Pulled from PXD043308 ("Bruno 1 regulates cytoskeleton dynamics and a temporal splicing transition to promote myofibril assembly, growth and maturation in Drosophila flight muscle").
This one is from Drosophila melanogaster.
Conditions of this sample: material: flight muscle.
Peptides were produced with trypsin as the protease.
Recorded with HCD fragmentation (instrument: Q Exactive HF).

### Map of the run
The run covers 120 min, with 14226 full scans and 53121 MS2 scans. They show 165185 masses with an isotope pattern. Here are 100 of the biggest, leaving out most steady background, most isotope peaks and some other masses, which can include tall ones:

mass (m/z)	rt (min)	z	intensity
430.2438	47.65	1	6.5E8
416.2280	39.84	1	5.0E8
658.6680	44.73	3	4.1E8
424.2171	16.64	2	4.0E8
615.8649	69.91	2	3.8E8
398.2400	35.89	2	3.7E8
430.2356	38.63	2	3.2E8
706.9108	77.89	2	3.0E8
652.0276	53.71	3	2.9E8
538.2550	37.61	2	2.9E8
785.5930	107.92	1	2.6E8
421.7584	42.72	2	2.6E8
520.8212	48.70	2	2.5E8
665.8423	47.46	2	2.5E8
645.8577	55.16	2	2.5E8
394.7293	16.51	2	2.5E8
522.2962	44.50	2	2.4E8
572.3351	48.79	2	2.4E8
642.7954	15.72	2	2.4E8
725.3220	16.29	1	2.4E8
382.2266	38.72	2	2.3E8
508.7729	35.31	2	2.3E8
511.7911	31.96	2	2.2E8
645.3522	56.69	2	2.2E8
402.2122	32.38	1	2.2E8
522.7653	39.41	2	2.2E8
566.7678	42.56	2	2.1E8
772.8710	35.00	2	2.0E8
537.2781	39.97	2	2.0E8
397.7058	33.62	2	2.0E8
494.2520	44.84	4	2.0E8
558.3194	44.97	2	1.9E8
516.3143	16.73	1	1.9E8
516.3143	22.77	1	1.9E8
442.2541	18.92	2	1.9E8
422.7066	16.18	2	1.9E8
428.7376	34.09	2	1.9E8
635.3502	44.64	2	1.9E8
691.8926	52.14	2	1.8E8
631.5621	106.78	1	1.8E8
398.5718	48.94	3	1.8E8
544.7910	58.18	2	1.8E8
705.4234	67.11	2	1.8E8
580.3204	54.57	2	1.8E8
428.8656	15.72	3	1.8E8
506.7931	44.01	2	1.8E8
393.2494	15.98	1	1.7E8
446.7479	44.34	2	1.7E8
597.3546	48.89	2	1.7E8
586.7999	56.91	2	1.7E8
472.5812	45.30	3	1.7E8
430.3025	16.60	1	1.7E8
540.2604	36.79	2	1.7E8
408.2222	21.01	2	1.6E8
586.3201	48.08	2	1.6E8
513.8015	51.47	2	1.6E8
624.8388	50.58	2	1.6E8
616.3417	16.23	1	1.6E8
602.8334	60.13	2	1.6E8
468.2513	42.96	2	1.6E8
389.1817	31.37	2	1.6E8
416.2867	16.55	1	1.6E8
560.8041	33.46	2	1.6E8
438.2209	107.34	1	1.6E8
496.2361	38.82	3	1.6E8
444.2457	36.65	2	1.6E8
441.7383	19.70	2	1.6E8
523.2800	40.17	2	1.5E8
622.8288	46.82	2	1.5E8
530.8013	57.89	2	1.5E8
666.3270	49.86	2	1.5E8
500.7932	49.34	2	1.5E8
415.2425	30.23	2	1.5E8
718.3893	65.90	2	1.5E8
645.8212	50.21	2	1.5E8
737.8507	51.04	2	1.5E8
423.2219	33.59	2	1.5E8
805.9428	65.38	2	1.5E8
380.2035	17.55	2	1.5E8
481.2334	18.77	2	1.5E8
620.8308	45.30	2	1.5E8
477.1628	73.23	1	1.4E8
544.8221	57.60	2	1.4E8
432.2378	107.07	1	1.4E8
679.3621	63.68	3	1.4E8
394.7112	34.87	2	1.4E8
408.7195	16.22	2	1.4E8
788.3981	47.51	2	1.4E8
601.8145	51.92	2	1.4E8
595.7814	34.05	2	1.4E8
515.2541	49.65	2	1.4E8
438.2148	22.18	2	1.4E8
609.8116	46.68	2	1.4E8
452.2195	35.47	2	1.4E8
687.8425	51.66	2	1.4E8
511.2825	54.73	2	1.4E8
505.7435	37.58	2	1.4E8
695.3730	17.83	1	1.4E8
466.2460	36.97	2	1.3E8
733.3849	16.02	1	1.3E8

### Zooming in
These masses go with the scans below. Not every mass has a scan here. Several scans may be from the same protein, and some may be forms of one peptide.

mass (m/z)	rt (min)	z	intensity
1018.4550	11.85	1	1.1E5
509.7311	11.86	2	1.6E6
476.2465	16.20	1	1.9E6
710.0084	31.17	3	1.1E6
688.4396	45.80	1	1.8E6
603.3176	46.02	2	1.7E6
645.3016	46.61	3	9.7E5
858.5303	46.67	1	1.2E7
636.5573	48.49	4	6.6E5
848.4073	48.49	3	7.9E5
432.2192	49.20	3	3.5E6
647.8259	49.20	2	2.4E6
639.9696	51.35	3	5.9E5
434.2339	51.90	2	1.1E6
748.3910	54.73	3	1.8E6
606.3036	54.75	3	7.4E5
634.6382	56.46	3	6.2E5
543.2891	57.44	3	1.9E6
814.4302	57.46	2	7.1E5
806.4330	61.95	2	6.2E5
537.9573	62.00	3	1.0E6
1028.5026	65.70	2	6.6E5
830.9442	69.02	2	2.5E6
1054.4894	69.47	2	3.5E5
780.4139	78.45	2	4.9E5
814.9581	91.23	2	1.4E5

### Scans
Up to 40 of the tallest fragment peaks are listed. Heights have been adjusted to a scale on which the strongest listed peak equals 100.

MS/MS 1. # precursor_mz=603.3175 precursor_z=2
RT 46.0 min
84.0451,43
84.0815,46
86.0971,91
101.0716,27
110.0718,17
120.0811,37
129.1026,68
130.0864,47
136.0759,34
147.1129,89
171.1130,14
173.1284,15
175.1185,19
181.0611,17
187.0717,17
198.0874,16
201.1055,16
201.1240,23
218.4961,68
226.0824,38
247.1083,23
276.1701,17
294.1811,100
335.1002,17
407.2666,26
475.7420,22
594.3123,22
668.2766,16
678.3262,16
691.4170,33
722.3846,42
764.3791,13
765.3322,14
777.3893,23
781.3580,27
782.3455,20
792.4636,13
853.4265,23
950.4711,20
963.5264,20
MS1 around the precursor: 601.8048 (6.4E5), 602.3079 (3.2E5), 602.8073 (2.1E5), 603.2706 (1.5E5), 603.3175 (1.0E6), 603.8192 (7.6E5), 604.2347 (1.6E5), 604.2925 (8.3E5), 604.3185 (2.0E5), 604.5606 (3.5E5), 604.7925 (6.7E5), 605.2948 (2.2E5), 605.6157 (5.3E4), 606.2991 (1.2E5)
Assignments:
- 84.0451: imm. Q-NH3
- 84.0815: imm. K-NH3
- 86.0971: imm. L/I
- 101.0716: a1
- 120.0811: imm. F
- 129.1026: y1-H2O
- 130.0864: y1-NH3
- 147.1129: y1
- 226.0824: b2-NH3
- 276.1701: y2-H2O
- 294.1811: y2
- 407.2666: y3
- 594.3123: parent-H2O(2+)
- 668.2766: b7-H2O
- 691.4170: y6
- 781.3580: b8-H2O
- 782.3455: b8-NH3
- 792.4636: y7
- 963.5264: y9
Top hit: QNGNTGNLIFK
Estimated probability: 99%
Runners-up: none in contention

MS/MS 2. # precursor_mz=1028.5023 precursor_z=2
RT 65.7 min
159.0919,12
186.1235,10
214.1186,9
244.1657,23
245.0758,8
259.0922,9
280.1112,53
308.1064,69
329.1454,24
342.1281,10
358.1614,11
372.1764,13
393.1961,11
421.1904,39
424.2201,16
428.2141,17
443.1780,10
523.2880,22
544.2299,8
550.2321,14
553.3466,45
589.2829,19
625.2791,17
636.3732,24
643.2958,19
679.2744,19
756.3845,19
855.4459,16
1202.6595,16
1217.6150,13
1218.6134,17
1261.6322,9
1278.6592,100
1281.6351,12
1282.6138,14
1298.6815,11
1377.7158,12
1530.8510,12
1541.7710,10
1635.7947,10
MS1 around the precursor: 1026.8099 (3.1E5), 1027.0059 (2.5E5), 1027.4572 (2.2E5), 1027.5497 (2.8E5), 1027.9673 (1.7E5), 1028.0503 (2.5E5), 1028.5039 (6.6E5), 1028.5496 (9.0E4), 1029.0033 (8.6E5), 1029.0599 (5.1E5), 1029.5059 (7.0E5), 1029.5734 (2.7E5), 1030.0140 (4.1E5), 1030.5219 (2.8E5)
Assignments:
- 186.1235: VN-CO internal
- 214.1186: VN internal
- 245.0758: DE internal
- 259.0922: EE internal
- 280.1112: a2
- 308.1064: b2
- 342.1281: PDE internal
- 358.1614: EEV internal
- 372.1764: IEE internal
- 393.1961: a3
- 421.1904: b3
- 424.2201: y3
- 443.1780: PDET internal
- 523.2880: y4
- 550.2321: b4
- 636.3732: y5
- 643.2958: PDETTV internal
- 679.2744: b5
- 1261.6322: y11-NH3
- 1278.6592: y11
- 1377.7158: y12
- 1635.7947: y14
Top hit: C[Carbamidomethyl]FIEEVPDETTVIVNYK
Estimated probability: 99%
Runners-up: none in contention

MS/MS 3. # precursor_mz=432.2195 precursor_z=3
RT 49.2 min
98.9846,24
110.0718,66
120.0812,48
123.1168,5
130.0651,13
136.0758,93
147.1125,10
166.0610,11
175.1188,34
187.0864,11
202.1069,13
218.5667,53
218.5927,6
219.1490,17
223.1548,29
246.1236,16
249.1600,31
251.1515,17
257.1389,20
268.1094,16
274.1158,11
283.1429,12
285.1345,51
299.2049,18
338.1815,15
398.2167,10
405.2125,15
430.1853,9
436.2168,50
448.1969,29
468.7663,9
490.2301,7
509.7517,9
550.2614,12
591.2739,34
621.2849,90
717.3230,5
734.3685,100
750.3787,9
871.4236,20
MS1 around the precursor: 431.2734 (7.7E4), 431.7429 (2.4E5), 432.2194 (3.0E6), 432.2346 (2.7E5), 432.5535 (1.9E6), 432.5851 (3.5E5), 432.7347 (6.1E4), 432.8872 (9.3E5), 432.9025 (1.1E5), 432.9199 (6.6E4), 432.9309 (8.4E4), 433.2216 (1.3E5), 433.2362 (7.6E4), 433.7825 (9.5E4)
Assignments:
- 110.0718: imm. H
- 120.0812: imm. F
- 136.0758: imm. Y
- 175.1188: y1
- 223.1548: HI-CO internal
- 249.1600: a2
- 251.1515: HI internal
- 257.1389: FH-CO internal
- 285.1345: FH internal
- 338.1815: HIS internal
- 398.2167: FHI internal
- 405.2125: y3
- 436.2168: y7(2+)
- 448.1969: YFH internal
- 509.7517: y8(2+)
- 621.2849: y5
- 734.3685: y6
- 871.4236: y7
Top hit: LYFHISETER
Estimated probability: 99%
Runners-up: none in contention

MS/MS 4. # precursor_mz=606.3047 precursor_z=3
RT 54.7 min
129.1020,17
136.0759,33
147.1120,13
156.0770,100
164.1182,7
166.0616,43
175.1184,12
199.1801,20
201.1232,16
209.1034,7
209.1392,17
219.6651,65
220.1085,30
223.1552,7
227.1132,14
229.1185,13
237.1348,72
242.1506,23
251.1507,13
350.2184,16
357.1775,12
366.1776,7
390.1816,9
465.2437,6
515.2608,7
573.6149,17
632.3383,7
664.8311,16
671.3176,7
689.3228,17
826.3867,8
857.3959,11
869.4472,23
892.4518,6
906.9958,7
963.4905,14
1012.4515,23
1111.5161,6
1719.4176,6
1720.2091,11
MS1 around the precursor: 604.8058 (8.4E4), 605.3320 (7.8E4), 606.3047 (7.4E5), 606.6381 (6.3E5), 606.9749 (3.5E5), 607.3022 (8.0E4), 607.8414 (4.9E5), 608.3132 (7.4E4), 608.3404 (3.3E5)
Assignments:
- 136.0759: imm. Y
- 156.0770: y1
- 201.1232: LD-CO internal
- 209.1034: y2-H2O
- 209.1392: a2
- 223.1552: HL-CO internal
- 227.1132: y2
- 229.1185: LD internal
- 237.1348: b2
- 242.1506: IQ internal
- 251.1507: HL internal
- 350.2184: b3
- 357.1775: DIQ internal
- 366.1776: HLD internal
- 390.1816: y3
- 465.2437: b4
- 671.3176: y6-H2O
- 689.3228: y6
- 826.3867: y7
- 1012.4515: y9
- 1111.5161: y10
Top hit: VHLDIQVGEHAIDYAH
Estimated probability: 99%
Runners-up: none in contention

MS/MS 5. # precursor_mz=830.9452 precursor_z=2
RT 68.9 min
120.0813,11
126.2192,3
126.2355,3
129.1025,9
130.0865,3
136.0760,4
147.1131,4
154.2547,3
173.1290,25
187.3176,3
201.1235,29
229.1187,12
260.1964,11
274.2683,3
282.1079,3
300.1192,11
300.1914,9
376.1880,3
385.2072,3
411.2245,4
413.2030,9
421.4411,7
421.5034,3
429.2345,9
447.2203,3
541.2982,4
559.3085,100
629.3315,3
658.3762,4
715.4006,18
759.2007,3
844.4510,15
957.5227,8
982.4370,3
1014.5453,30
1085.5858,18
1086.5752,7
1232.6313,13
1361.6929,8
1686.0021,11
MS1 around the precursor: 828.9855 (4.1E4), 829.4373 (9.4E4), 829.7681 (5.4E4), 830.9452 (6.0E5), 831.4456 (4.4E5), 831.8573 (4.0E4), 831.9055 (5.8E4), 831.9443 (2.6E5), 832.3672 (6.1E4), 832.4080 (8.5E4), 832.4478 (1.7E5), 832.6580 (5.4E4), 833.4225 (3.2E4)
Assignments:
- 120.0813: imm. F
- 129.1025: y1-H2O
- 130.0865: y1-NH3
- 147.1131: y1
- 173.1290: a2
- 201.1235: b2
- 229.1187: VE internal
- 260.1964: y2
- 282.1079: PSD-H2O internal
- 300.1192: PSD internal
- 300.1914: b3
- 376.1880: VEF internal
- 411.2245: b4-H2O
- 413.2030: PSDL internal
- 429.2345: b4
- 447.2203: VEFA internal
- 541.2982: y5-H2O
- 559.3085: y5
- 629.3315: b6-H2O
- 658.3762: y6
- 715.4006: y7
- 957.5227: y9
- 1014.5453: y10
- 1085.5858: y11
- 1361.6929: y13
Top hit: SLVEFAGLEGVPSDLK
Estimated probability: 99%
Runners-up: none in contention

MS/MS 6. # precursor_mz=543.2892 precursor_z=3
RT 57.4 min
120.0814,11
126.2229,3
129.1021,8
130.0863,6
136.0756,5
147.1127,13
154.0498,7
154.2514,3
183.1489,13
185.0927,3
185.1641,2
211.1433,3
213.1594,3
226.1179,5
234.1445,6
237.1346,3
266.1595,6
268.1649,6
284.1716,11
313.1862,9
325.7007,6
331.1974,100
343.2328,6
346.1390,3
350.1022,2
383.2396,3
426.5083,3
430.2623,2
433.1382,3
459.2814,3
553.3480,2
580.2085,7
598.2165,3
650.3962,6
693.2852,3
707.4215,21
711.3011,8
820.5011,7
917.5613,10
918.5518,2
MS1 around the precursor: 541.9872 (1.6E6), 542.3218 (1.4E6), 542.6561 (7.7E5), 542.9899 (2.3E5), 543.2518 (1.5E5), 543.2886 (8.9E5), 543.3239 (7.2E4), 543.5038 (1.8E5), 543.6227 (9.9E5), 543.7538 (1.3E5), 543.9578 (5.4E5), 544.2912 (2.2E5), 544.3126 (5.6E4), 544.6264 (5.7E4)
Assignments:
- 120.0814: imm. F
- 129.1021: y1-H2O
- 130.0863: y1-NH3
- 147.1127: y1
- 226.1179: GPA internal
- 266.1595: y2-H2O
- 268.1649: PLG internal
- 284.1716: y2
- 325.7007: y6(2+)
- 350.1022: b3
- 383.2396: y3
- 433.1382: b4-H2O
- 459.2814: y9(2+)
- 553.3480: y5
- 580.2085: b5-H2O
- 598.2165: b5
- 650.3962: y6
- 693.2852: b6-H2O
- 707.4215: y7
- 711.3011: b6
- 820.5011: y8
- 917.5613: y9
Top hit: SM[Oxidation]DTFLPLGPAVVHK
Estimated probability: 99%
Runners-up: none in contention

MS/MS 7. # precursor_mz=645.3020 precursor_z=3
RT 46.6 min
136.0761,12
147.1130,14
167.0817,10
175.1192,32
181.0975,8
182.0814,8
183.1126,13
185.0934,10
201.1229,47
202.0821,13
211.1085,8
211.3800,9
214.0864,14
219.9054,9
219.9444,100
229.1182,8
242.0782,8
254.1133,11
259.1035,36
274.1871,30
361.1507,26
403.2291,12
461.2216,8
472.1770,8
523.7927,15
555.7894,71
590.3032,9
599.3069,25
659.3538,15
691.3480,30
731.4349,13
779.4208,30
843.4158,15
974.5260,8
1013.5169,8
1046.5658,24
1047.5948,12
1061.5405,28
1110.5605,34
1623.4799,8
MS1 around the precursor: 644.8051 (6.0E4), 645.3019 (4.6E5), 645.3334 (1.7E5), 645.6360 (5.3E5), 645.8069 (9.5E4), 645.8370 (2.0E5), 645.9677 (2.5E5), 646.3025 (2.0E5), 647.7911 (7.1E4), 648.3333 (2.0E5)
Assignments:
- 167.0817: PS-H2O internal
- 175.1192: y1
- 185.0934: PS internal
- 201.1229: VE-CO internal
- 202.0821: b2
- 211.1085: VE-H2O internal
- 229.1182: VE internal
- 242.0782: b3-NH3
- 259.1035: b3
- 274.1871: y2
- 403.2291: y3
- 523.7927: y10-CH4SO(2+)
- 555.7894: y10(2+)
- 590.3032: y11-H2O(2+)
- 599.3069: y11(2+)
- 691.3480: y13(2+)
- 779.4208: y7-CH4SO
- 843.4158: y7
- 1013.5169: y9
Top hit: SNGFM[Oxidation]PSSPGIGM[Oxidation]HVEVR
Estimated probability: 99%
Runners-up: none in contention

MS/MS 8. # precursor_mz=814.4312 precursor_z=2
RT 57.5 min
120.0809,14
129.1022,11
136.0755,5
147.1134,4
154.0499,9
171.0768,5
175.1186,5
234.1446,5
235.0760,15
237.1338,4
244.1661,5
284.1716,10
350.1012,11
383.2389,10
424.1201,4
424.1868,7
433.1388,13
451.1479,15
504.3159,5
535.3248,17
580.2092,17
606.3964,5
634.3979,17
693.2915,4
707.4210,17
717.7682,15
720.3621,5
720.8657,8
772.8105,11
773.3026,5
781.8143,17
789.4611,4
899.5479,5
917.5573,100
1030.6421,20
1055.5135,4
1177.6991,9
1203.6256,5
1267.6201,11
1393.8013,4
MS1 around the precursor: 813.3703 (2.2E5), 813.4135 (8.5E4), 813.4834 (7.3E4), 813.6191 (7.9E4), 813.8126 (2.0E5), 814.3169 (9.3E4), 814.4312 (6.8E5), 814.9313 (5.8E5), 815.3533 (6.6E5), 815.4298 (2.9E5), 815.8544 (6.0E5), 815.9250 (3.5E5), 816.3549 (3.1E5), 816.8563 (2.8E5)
The same neutral mass as scan 6, in a different charge state and at about the same time. Recurring here: that scan's b3, y1, y2, y3, y7 and y9.
Assignments:
- 120.0809: imm. F
- 129.1022: y1-H2O
- 147.1134: y1
- 171.0768: b2-CH4SO
- 235.0760: b2
- 237.1338: VH internal
- 284.1716: y2
- 350.1012: b3
- 383.2389: y3
- 433.1388: b4-H2O
- 451.1479: b4
- 535.3248: PLGPAV internal
- 580.2092: b5-H2O
- 693.2915: b6-H2O
- 707.4210: y7
- 917.5573: y9
- 1030.6421: y10
- 1177.6991: y11
- 1393.8013: y13
Top hit: SM[Oxidation]DTFLPLGPAVVHK
Estimated probability: 99%
Runners-up: none in contention

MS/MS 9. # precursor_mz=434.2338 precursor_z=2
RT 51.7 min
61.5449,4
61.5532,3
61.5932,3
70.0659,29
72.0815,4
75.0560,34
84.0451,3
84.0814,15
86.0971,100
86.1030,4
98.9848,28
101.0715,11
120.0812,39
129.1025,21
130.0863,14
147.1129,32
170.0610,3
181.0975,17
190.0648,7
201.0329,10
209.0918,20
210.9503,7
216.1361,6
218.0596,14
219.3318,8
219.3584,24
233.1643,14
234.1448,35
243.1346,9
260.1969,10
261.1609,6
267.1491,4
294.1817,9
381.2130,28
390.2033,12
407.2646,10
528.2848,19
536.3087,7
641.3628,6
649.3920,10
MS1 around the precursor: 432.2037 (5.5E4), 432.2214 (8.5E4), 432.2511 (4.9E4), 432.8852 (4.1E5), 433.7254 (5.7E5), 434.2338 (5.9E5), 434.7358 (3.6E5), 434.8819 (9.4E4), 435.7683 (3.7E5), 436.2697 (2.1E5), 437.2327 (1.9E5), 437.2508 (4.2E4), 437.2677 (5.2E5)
Assignments:
- 70.0659: imm. P
- 84.0451: imm. E-H2O
- 84.0814: imm. K-NH3
- 86.0971: imm. L/I
- 120.0812: imm. F
- 129.1025: y1-H2O
- 130.0863: y1-NH3
- 147.1129: y1
- 209.0918: b2-H2O
- 216.1361: y2-H2O
- 233.1643: LF-CO internal
- 234.1448: y2
- 261.1609: LF internal
- 381.2130: y3
- 528.2848: y4
- 641.3628: y5
Top hit: EPLFFSK
Estimated probability: 99%
Runners-up: none in contention

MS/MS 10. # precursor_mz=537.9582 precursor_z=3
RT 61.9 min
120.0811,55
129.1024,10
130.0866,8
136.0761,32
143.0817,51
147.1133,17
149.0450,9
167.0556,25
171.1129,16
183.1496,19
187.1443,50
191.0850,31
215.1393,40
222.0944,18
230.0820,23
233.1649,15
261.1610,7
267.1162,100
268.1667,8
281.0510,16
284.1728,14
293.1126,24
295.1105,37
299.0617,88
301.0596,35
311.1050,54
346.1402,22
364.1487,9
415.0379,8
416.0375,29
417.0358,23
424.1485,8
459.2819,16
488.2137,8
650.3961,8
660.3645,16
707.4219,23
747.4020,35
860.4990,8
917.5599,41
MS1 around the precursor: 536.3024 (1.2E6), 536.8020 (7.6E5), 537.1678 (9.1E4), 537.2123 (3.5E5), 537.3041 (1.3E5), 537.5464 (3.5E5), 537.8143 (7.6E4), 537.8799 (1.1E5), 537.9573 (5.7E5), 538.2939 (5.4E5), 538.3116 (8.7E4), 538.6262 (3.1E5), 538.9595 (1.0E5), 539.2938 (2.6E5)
Relative to scan 6, this peptide measures about 15.99 Da lighter. Recurring here: scan 6's y1, y2, y6, y7, y9 and y9(2+).
Assignments:
- 120.0811: imm. F
- 129.1024: y1-H2O
- 130.0866: y1-NH3
- 147.1133: y1
- 191.0850: a2
- 268.1667: PLG internal
- 284.1728: y2
- 346.1402: DTF-H2O internal
- 364.1487: DTF internal
- 459.2819: y9(2+)
- 650.3961: y6
- 707.4219: y7
- 917.5599: y9
Top hit: SMDTFLPLGPAVVHK
Estimated probability: 90%
Runners-up: none in contention

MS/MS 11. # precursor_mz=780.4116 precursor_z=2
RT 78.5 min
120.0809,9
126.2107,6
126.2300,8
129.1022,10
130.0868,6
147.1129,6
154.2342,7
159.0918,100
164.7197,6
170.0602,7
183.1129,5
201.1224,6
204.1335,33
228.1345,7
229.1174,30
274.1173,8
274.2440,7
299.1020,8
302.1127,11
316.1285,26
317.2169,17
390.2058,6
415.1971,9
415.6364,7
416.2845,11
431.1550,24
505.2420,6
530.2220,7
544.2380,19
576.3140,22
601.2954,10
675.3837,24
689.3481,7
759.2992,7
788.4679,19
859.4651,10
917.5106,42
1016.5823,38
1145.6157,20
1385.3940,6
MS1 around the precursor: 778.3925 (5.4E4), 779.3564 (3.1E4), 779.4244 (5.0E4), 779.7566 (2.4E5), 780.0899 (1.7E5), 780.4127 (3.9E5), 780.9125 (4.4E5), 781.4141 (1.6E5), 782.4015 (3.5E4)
Assignments:
- 129.1022: y1-H2O
- 130.0868: y1-NH3
- 147.1129: y1
- 159.0918: imm. W
- 201.1224: a2
- 204.1335: y2
- 229.1174: b2
- 274.1173: DW-CO internal
- 302.1127: DW internal
- 316.1285: WE internal
- 317.2169: y3
- 415.1971: b3
- 416.2845: y4
- 431.1550: DWE internal
- 530.2220: DWEV internal
- 544.2380: b4
- 576.3140: y5
- 675.3837: y6
- 788.4679: y7
- 917.5106: y8
- 1016.5823: y9
- 1145.6157: y10
Top hit: IDWEVELVC[Carbamidomethyl]VIGK
Estimated probability: 99%
Runners-up: none in contention

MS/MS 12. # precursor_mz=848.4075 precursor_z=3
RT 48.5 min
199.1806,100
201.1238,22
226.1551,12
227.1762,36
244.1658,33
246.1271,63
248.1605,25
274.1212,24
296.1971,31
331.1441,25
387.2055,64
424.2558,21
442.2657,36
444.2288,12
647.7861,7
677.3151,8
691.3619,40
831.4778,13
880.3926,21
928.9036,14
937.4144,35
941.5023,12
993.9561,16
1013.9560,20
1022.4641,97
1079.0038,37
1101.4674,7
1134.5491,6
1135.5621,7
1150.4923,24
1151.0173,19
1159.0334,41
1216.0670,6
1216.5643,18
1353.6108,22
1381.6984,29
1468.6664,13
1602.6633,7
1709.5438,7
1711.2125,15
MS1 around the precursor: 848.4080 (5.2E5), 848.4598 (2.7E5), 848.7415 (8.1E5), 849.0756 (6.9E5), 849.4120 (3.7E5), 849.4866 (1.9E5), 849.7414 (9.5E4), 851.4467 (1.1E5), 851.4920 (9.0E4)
Assignments:
- 199.1806: a2
- 226.1551: y2-H2O
- 227.1762: b2
- 244.1658: y2
- 246.1271: IC[Carbamidomethyl]-CO internal
- 274.1212: IC[Carbamidomethyl] internal
- 331.1441: C[Carbamidomethyl]IG internal
- 387.2055: b3
- 424.2558: y4-H2O
- 442.2657: y4
- 444.2288: IC[Carbamidomethyl]IG internal
- 677.3151: y11(2+)
- 880.3926: y14(2+)
- 928.9036: y15-NH3(2+)
- 937.4144: y15(2+)
- 941.5023: y8
- 993.9561: y16(2+)
- 1013.9560: y17-NH3(2+)
- 1022.4641: y17(2+)
- 1079.0038: y18(2+)
- 1150.4923: y19-NH3(2+)
- 1159.0334: y19(2+)
- 1216.5643: y10
- 1353.6108: y11
- 1468.6664: y12
Top hit: IIC[Carbamidomethyl]IGLNYQDHC[Carbamidomethyl]DEQNKPTPK
Estimated probability: 99%
Runners-up: none in contention

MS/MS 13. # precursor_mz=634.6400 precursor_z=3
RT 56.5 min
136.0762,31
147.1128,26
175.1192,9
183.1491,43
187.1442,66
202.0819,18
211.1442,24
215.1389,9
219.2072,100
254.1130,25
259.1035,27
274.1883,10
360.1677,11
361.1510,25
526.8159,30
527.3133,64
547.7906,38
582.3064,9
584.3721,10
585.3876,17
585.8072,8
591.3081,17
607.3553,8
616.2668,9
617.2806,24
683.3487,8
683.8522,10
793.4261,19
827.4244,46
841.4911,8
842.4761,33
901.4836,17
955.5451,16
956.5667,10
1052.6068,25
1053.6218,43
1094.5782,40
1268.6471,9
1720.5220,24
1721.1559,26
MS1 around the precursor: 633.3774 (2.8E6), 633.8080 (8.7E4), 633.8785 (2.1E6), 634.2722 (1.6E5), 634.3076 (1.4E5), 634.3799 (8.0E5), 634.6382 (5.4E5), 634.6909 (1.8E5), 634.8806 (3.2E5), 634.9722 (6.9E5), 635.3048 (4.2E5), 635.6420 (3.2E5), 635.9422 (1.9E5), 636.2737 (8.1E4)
Against scan 7, the neutral mass is about 31.99 Da lighter. Shared peaks include scan 7's b2, b3, y1 and y2.
Assignments:
- 175.1192: y1
- 202.0819: b2
- 259.1035: b3
- 274.1883: y2
- 547.7906: y10(2+)
- 582.3064: y11-H2O(2+)
- 591.3081: y11(2+)
- 683.3487: y13(2+)
- 683.8522: y13(2+) iso1
- 827.4244: y7
- 1094.5782: y10
- 1268.6471: y12
Top hit: SNGFMPSSPGIGMHVEVR
Estimated probability: 99%
Runners-up: none in contention

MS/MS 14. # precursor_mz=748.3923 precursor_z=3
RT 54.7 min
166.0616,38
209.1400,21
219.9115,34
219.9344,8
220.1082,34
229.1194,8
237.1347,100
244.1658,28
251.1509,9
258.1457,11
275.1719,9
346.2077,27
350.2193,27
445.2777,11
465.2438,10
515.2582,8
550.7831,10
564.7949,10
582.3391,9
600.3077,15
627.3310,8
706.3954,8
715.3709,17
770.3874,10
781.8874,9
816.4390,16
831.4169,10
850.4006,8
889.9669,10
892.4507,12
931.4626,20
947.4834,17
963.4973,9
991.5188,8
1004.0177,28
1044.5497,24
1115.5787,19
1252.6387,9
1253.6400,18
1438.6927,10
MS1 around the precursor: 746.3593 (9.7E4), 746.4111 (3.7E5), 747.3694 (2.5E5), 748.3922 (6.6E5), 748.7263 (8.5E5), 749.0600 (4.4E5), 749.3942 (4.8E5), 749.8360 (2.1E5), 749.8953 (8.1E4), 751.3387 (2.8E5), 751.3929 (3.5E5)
Relative to scan 4, the neutral mass is about 426.26 Da heavier. The two peak together, so the shorter may have broken off the longer in the ion source. Recurring here: that scan's b2, b3 and b4. Shifted by that mass: that scan's y1 to 582.3391 (y5 here), y3 to 816.4390 (y7 here), y6 to 1115.5787 (y10 here), y7 to 1252.6387 (y11 here), y9 to 1438.6927 (y13 here).
Assignments:
- 209.1400: a2
- 229.1194: LD internal
- 237.1347: b2
- 251.1509: HL internal
- 258.1457: y2-NH3
- 275.1719: y2
- 346.2077: y3
- 350.2193: b3
- 445.2777: y4
- 465.2438: b4
- 564.7949: b10(2+)
- 582.3391: y5
- 600.3077: b11(2+)
- 706.3954: b6
- 715.3709: y19(3+)
- 816.4390: y7
- 831.4169: b15(2+)
- 889.9669: y16(2+)
- 931.4626: y8
- 947.4834: y17(2+)
- 991.5188: b9
- 1004.0177: y18(2+)
- 1044.5497: y9
- 1115.5787: y10
- 1252.6387: y11
- 1438.6927: y13
Top hit: VHLDIQVGEHAIDYAHVAQK
Estimated probability: 99%
Runners-up: none in contention

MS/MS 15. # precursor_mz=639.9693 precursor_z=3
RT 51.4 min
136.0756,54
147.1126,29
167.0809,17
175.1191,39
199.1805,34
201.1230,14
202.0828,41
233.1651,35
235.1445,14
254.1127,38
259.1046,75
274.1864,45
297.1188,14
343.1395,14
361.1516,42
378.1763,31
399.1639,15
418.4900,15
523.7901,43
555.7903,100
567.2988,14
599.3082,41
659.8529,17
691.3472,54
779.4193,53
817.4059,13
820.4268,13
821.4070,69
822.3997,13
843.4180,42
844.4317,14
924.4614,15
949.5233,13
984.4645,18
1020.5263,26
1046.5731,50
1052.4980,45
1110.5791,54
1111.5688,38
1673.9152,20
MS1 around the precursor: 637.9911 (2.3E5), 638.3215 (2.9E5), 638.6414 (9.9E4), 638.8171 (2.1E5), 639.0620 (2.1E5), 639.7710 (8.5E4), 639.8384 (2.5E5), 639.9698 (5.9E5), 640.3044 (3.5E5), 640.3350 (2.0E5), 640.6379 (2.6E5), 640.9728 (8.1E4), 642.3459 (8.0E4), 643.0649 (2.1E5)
Compared with scan 7, this peptide measures about 16.00 Da lighter. Recurring here: scan 7's b2, b3, y1, y2, y7, y10(2+), y11(2+) and y13(2+).
Assignments:
- 175.1191: y1
- 202.0828: b2
- 259.1046: b3
- 274.1864: y2
- 523.7901: y10-CH4SO(2+)
- 555.7903: y10(2+)
- 599.3082: y11(2+)
- 691.3472: y13(2+)
- 779.4193: y7-CH4SO
- 821.4070: y15-H2O(2+)
- 843.4180: y7
- 949.5233: y9-CH4SO
- 1046.5731: y10-CH4SO
- 1110.5791: y10
Top hit: SNGFMPSSPGIGM[Oxidation]HVEVR
Estimated probability: 90%
Runners-up: none in contention

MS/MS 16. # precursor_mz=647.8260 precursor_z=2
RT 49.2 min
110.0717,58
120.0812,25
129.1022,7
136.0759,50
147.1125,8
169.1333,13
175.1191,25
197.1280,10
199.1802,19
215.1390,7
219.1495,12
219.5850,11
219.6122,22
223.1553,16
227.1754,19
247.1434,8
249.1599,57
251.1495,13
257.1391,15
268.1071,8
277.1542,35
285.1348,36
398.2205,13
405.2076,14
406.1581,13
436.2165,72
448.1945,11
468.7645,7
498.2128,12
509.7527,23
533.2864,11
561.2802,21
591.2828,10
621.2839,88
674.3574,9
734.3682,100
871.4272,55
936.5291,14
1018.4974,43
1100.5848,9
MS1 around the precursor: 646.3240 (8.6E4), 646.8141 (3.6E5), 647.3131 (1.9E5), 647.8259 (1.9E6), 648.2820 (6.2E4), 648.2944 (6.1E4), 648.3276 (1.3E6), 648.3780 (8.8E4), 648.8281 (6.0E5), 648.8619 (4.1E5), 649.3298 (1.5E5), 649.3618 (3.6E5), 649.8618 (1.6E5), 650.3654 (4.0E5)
Same neutral mass as scan 3, in a different charge state and at about the same time. Recurring here: that scan's y1, y3, y5, y6, y7, y7(2+) and y8(2+).
Assignments:
- 110.0717: imm. H
- 120.0812: imm. F
- 136.0759: imm. Y
- 175.1191: y1
- 223.1553: HI-CO internal
- 249.1599: a2
- 251.1495: HI internal
- 257.1391: FH-CO internal
- 277.1542: b2
- 285.1348: FH internal
- 398.2205: FHI internal
- 405.2076: y3
- 436.2165: y7(2+)
- 448.1945: YFH internal
- 509.7527: y8(2+)
- 533.2864: a4
- 561.2802: b4
- 591.2828: y9(2+)
- 621.2839: y5
- 734.3682: y6
- 871.4272: y7
- 1018.4974: y8
Top hit: LYFHISETER
Estimated probability: 99%
Runners-up: none in contention

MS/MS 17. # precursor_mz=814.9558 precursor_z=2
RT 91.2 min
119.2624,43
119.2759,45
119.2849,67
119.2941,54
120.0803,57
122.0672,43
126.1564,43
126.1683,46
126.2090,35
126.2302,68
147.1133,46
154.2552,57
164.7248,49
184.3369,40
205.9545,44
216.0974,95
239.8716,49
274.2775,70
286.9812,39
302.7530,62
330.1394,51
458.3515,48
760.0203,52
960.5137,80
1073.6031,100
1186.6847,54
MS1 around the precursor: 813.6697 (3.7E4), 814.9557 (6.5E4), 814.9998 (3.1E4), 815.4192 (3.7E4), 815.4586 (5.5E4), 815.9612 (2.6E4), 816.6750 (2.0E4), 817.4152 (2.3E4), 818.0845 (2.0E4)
Assignments:
- 147.1133: y1
- 216.0974: b2
- 330.1394: b3
- 960.5137: y8
- 1073.6031: y9
- 1186.6847: y10
Top hit: SQNLLIQALC[Carbamidomethyl]DILK
Estimated probability: 90%
Runners-up: none in contention

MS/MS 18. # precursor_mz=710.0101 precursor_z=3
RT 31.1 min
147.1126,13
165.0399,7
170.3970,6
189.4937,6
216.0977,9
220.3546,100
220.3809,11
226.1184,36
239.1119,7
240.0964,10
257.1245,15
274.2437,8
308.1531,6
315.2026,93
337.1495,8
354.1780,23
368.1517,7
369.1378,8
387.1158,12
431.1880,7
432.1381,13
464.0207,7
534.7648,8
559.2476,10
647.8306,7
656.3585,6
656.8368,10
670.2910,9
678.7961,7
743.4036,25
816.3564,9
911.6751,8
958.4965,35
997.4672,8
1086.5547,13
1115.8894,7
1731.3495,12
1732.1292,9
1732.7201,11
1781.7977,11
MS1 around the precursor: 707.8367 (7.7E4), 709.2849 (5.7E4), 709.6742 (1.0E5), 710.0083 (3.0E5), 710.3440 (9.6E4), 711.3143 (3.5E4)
Assignments: -
Top hit: no reliable match

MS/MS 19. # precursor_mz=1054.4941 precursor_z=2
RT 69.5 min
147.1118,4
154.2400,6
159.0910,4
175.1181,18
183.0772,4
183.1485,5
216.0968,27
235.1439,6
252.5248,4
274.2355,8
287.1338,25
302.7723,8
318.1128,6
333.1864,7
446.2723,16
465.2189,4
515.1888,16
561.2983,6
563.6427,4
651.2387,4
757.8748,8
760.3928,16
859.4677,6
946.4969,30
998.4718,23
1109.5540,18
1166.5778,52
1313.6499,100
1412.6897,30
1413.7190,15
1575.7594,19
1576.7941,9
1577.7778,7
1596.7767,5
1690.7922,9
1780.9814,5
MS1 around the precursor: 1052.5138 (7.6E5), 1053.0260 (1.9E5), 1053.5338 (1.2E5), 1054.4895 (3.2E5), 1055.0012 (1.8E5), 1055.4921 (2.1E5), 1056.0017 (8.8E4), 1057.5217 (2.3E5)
Assignments:
- 175.1181: y1
- 216.0968: b2
- 287.1338: b3
- 318.1128: AMD internal
- 333.1864: y3
- 446.2723: y4
- 515.1888: b5-H2O
- 561.2983: y5
- 760.3928: y7
- 859.4677: y8
- 946.4969: y9
- 1109.5540: y10
- 1166.5778: y11
- 1313.6499: y12
- 1412.6897: y13
- 1575.7594: y14
- 1690.7922: y15
Top hit: SQAMDYVFGYSVAQDISAR
Estimated probability: 99%
Runners-up: none in contention

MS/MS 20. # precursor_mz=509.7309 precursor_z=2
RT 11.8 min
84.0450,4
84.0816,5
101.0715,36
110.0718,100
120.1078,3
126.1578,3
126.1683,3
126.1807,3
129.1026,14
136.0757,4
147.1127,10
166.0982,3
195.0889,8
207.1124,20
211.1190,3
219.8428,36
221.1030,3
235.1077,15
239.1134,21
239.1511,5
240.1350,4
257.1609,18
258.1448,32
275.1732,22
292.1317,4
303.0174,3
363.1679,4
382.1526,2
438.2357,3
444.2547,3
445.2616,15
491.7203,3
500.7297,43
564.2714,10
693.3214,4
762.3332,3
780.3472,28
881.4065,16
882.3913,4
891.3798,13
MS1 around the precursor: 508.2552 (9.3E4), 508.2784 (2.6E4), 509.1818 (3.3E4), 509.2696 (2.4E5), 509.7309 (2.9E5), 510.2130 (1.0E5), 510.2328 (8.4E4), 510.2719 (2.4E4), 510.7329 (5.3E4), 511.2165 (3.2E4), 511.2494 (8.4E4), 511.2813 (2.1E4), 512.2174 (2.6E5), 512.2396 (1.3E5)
Assignments:
- 84.0450: imm. E-H2O
- 110.0718: imm. H
- 211.1190: a2
- 221.1030: b2-H2O
- 239.1134: b2
- 500.7297: parent-H2O(2+)
- 564.2714: y5
- 693.3214: y6
- 762.3332: y7-H2O
- 780.3472: y7
- 881.4065: y8
Top hit: HTSESTNSR
Estimated probability: 99%
Runners-up: none in contention

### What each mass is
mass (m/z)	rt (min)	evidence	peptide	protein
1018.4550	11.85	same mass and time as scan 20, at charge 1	HTSESTNSR	eca
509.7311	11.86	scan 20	HTSESTNSR	eca
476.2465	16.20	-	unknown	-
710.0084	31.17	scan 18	unknown	-
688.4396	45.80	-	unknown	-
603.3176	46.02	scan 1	QNGNTGNLIFK	GH23390p (Q95SI7)
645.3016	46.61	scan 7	SNGFM[Oxidation]PSSPGIGM[Oxidation]HVEVR	eca
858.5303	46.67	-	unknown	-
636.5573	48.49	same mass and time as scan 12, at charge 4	IIC[Carbamidomethyl]IGLNYQDHC[Carbamidomethyl]DEQNKPTPK	GH23390p (Q95SI7)
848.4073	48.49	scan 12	IIC[Carbamidomethyl]IGLNYQDHC[Carbamidomethyl]DEQNKPTPK	GH23390p (Q95SI7)
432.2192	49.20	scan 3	LYFHISETER	eca
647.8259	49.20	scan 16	LYFHISETER	eca
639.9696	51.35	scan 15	SNGFMPSSPGIGM[Oxidation]HVEVR	eca
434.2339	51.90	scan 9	EPLFFSK	GH23390p (Q95SI7)
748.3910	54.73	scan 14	VHLDIQVGEHAIDYAHVAQK	eca
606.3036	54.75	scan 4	VHLDIQVGEHAIDYAH	eca
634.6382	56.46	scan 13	SNGFMPSSPGIGMHVEVR	eca
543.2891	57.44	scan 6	SM[Oxidation]DTFLPLGPAVVHK	GH23390p (Q95SI7)
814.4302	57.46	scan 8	SM[Oxidation]DTFLPLGPAVVHK	GH23390p (Q95SI7)
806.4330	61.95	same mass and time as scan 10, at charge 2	SMDTFLPLGPAVVHK	GH23390p (Q95SI7)
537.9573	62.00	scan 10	SMDTFLPLGPAVVHK	GH23390p (Q95SI7)
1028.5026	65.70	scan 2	C[Carbamidomethyl]FIEEVPDETTVIVNYK	eca
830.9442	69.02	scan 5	SLVEFAGLEGVPSDLK	GH23390p (Q95SI7)
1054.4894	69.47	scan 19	SQAMDYVFGYSVAQDISAR	GH23390p (Q95SI7)
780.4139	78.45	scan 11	IDWEVELVC[Carbamidomethyl]VIGK	GH23390p (Q95SI7)
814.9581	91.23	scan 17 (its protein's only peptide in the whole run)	SQNLLIQALC[Carbamidomethyl]DILK	mindy3 (rests on one peptide)

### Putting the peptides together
- Scans 1, 5, 6, 8, 9, 10, 11, 12 and 19: 7 peptides of GH23390p (Dmel\CG6028, Q95SI7). These scans cover residues 30-45, 85-112, 133-145, 153-171, 187-201 and 222-232 of its 293 residues.
- Scans 2, 3, 4, 7, 13, 14, 15, 16 and 20: 6 peptides of Transmembrane emp24 domain-containing protein eca (eca, Q9I7K5). These scans cover residues 21-30, 32-48, 56-73, 120-139 and 175-183 of its 216 residues.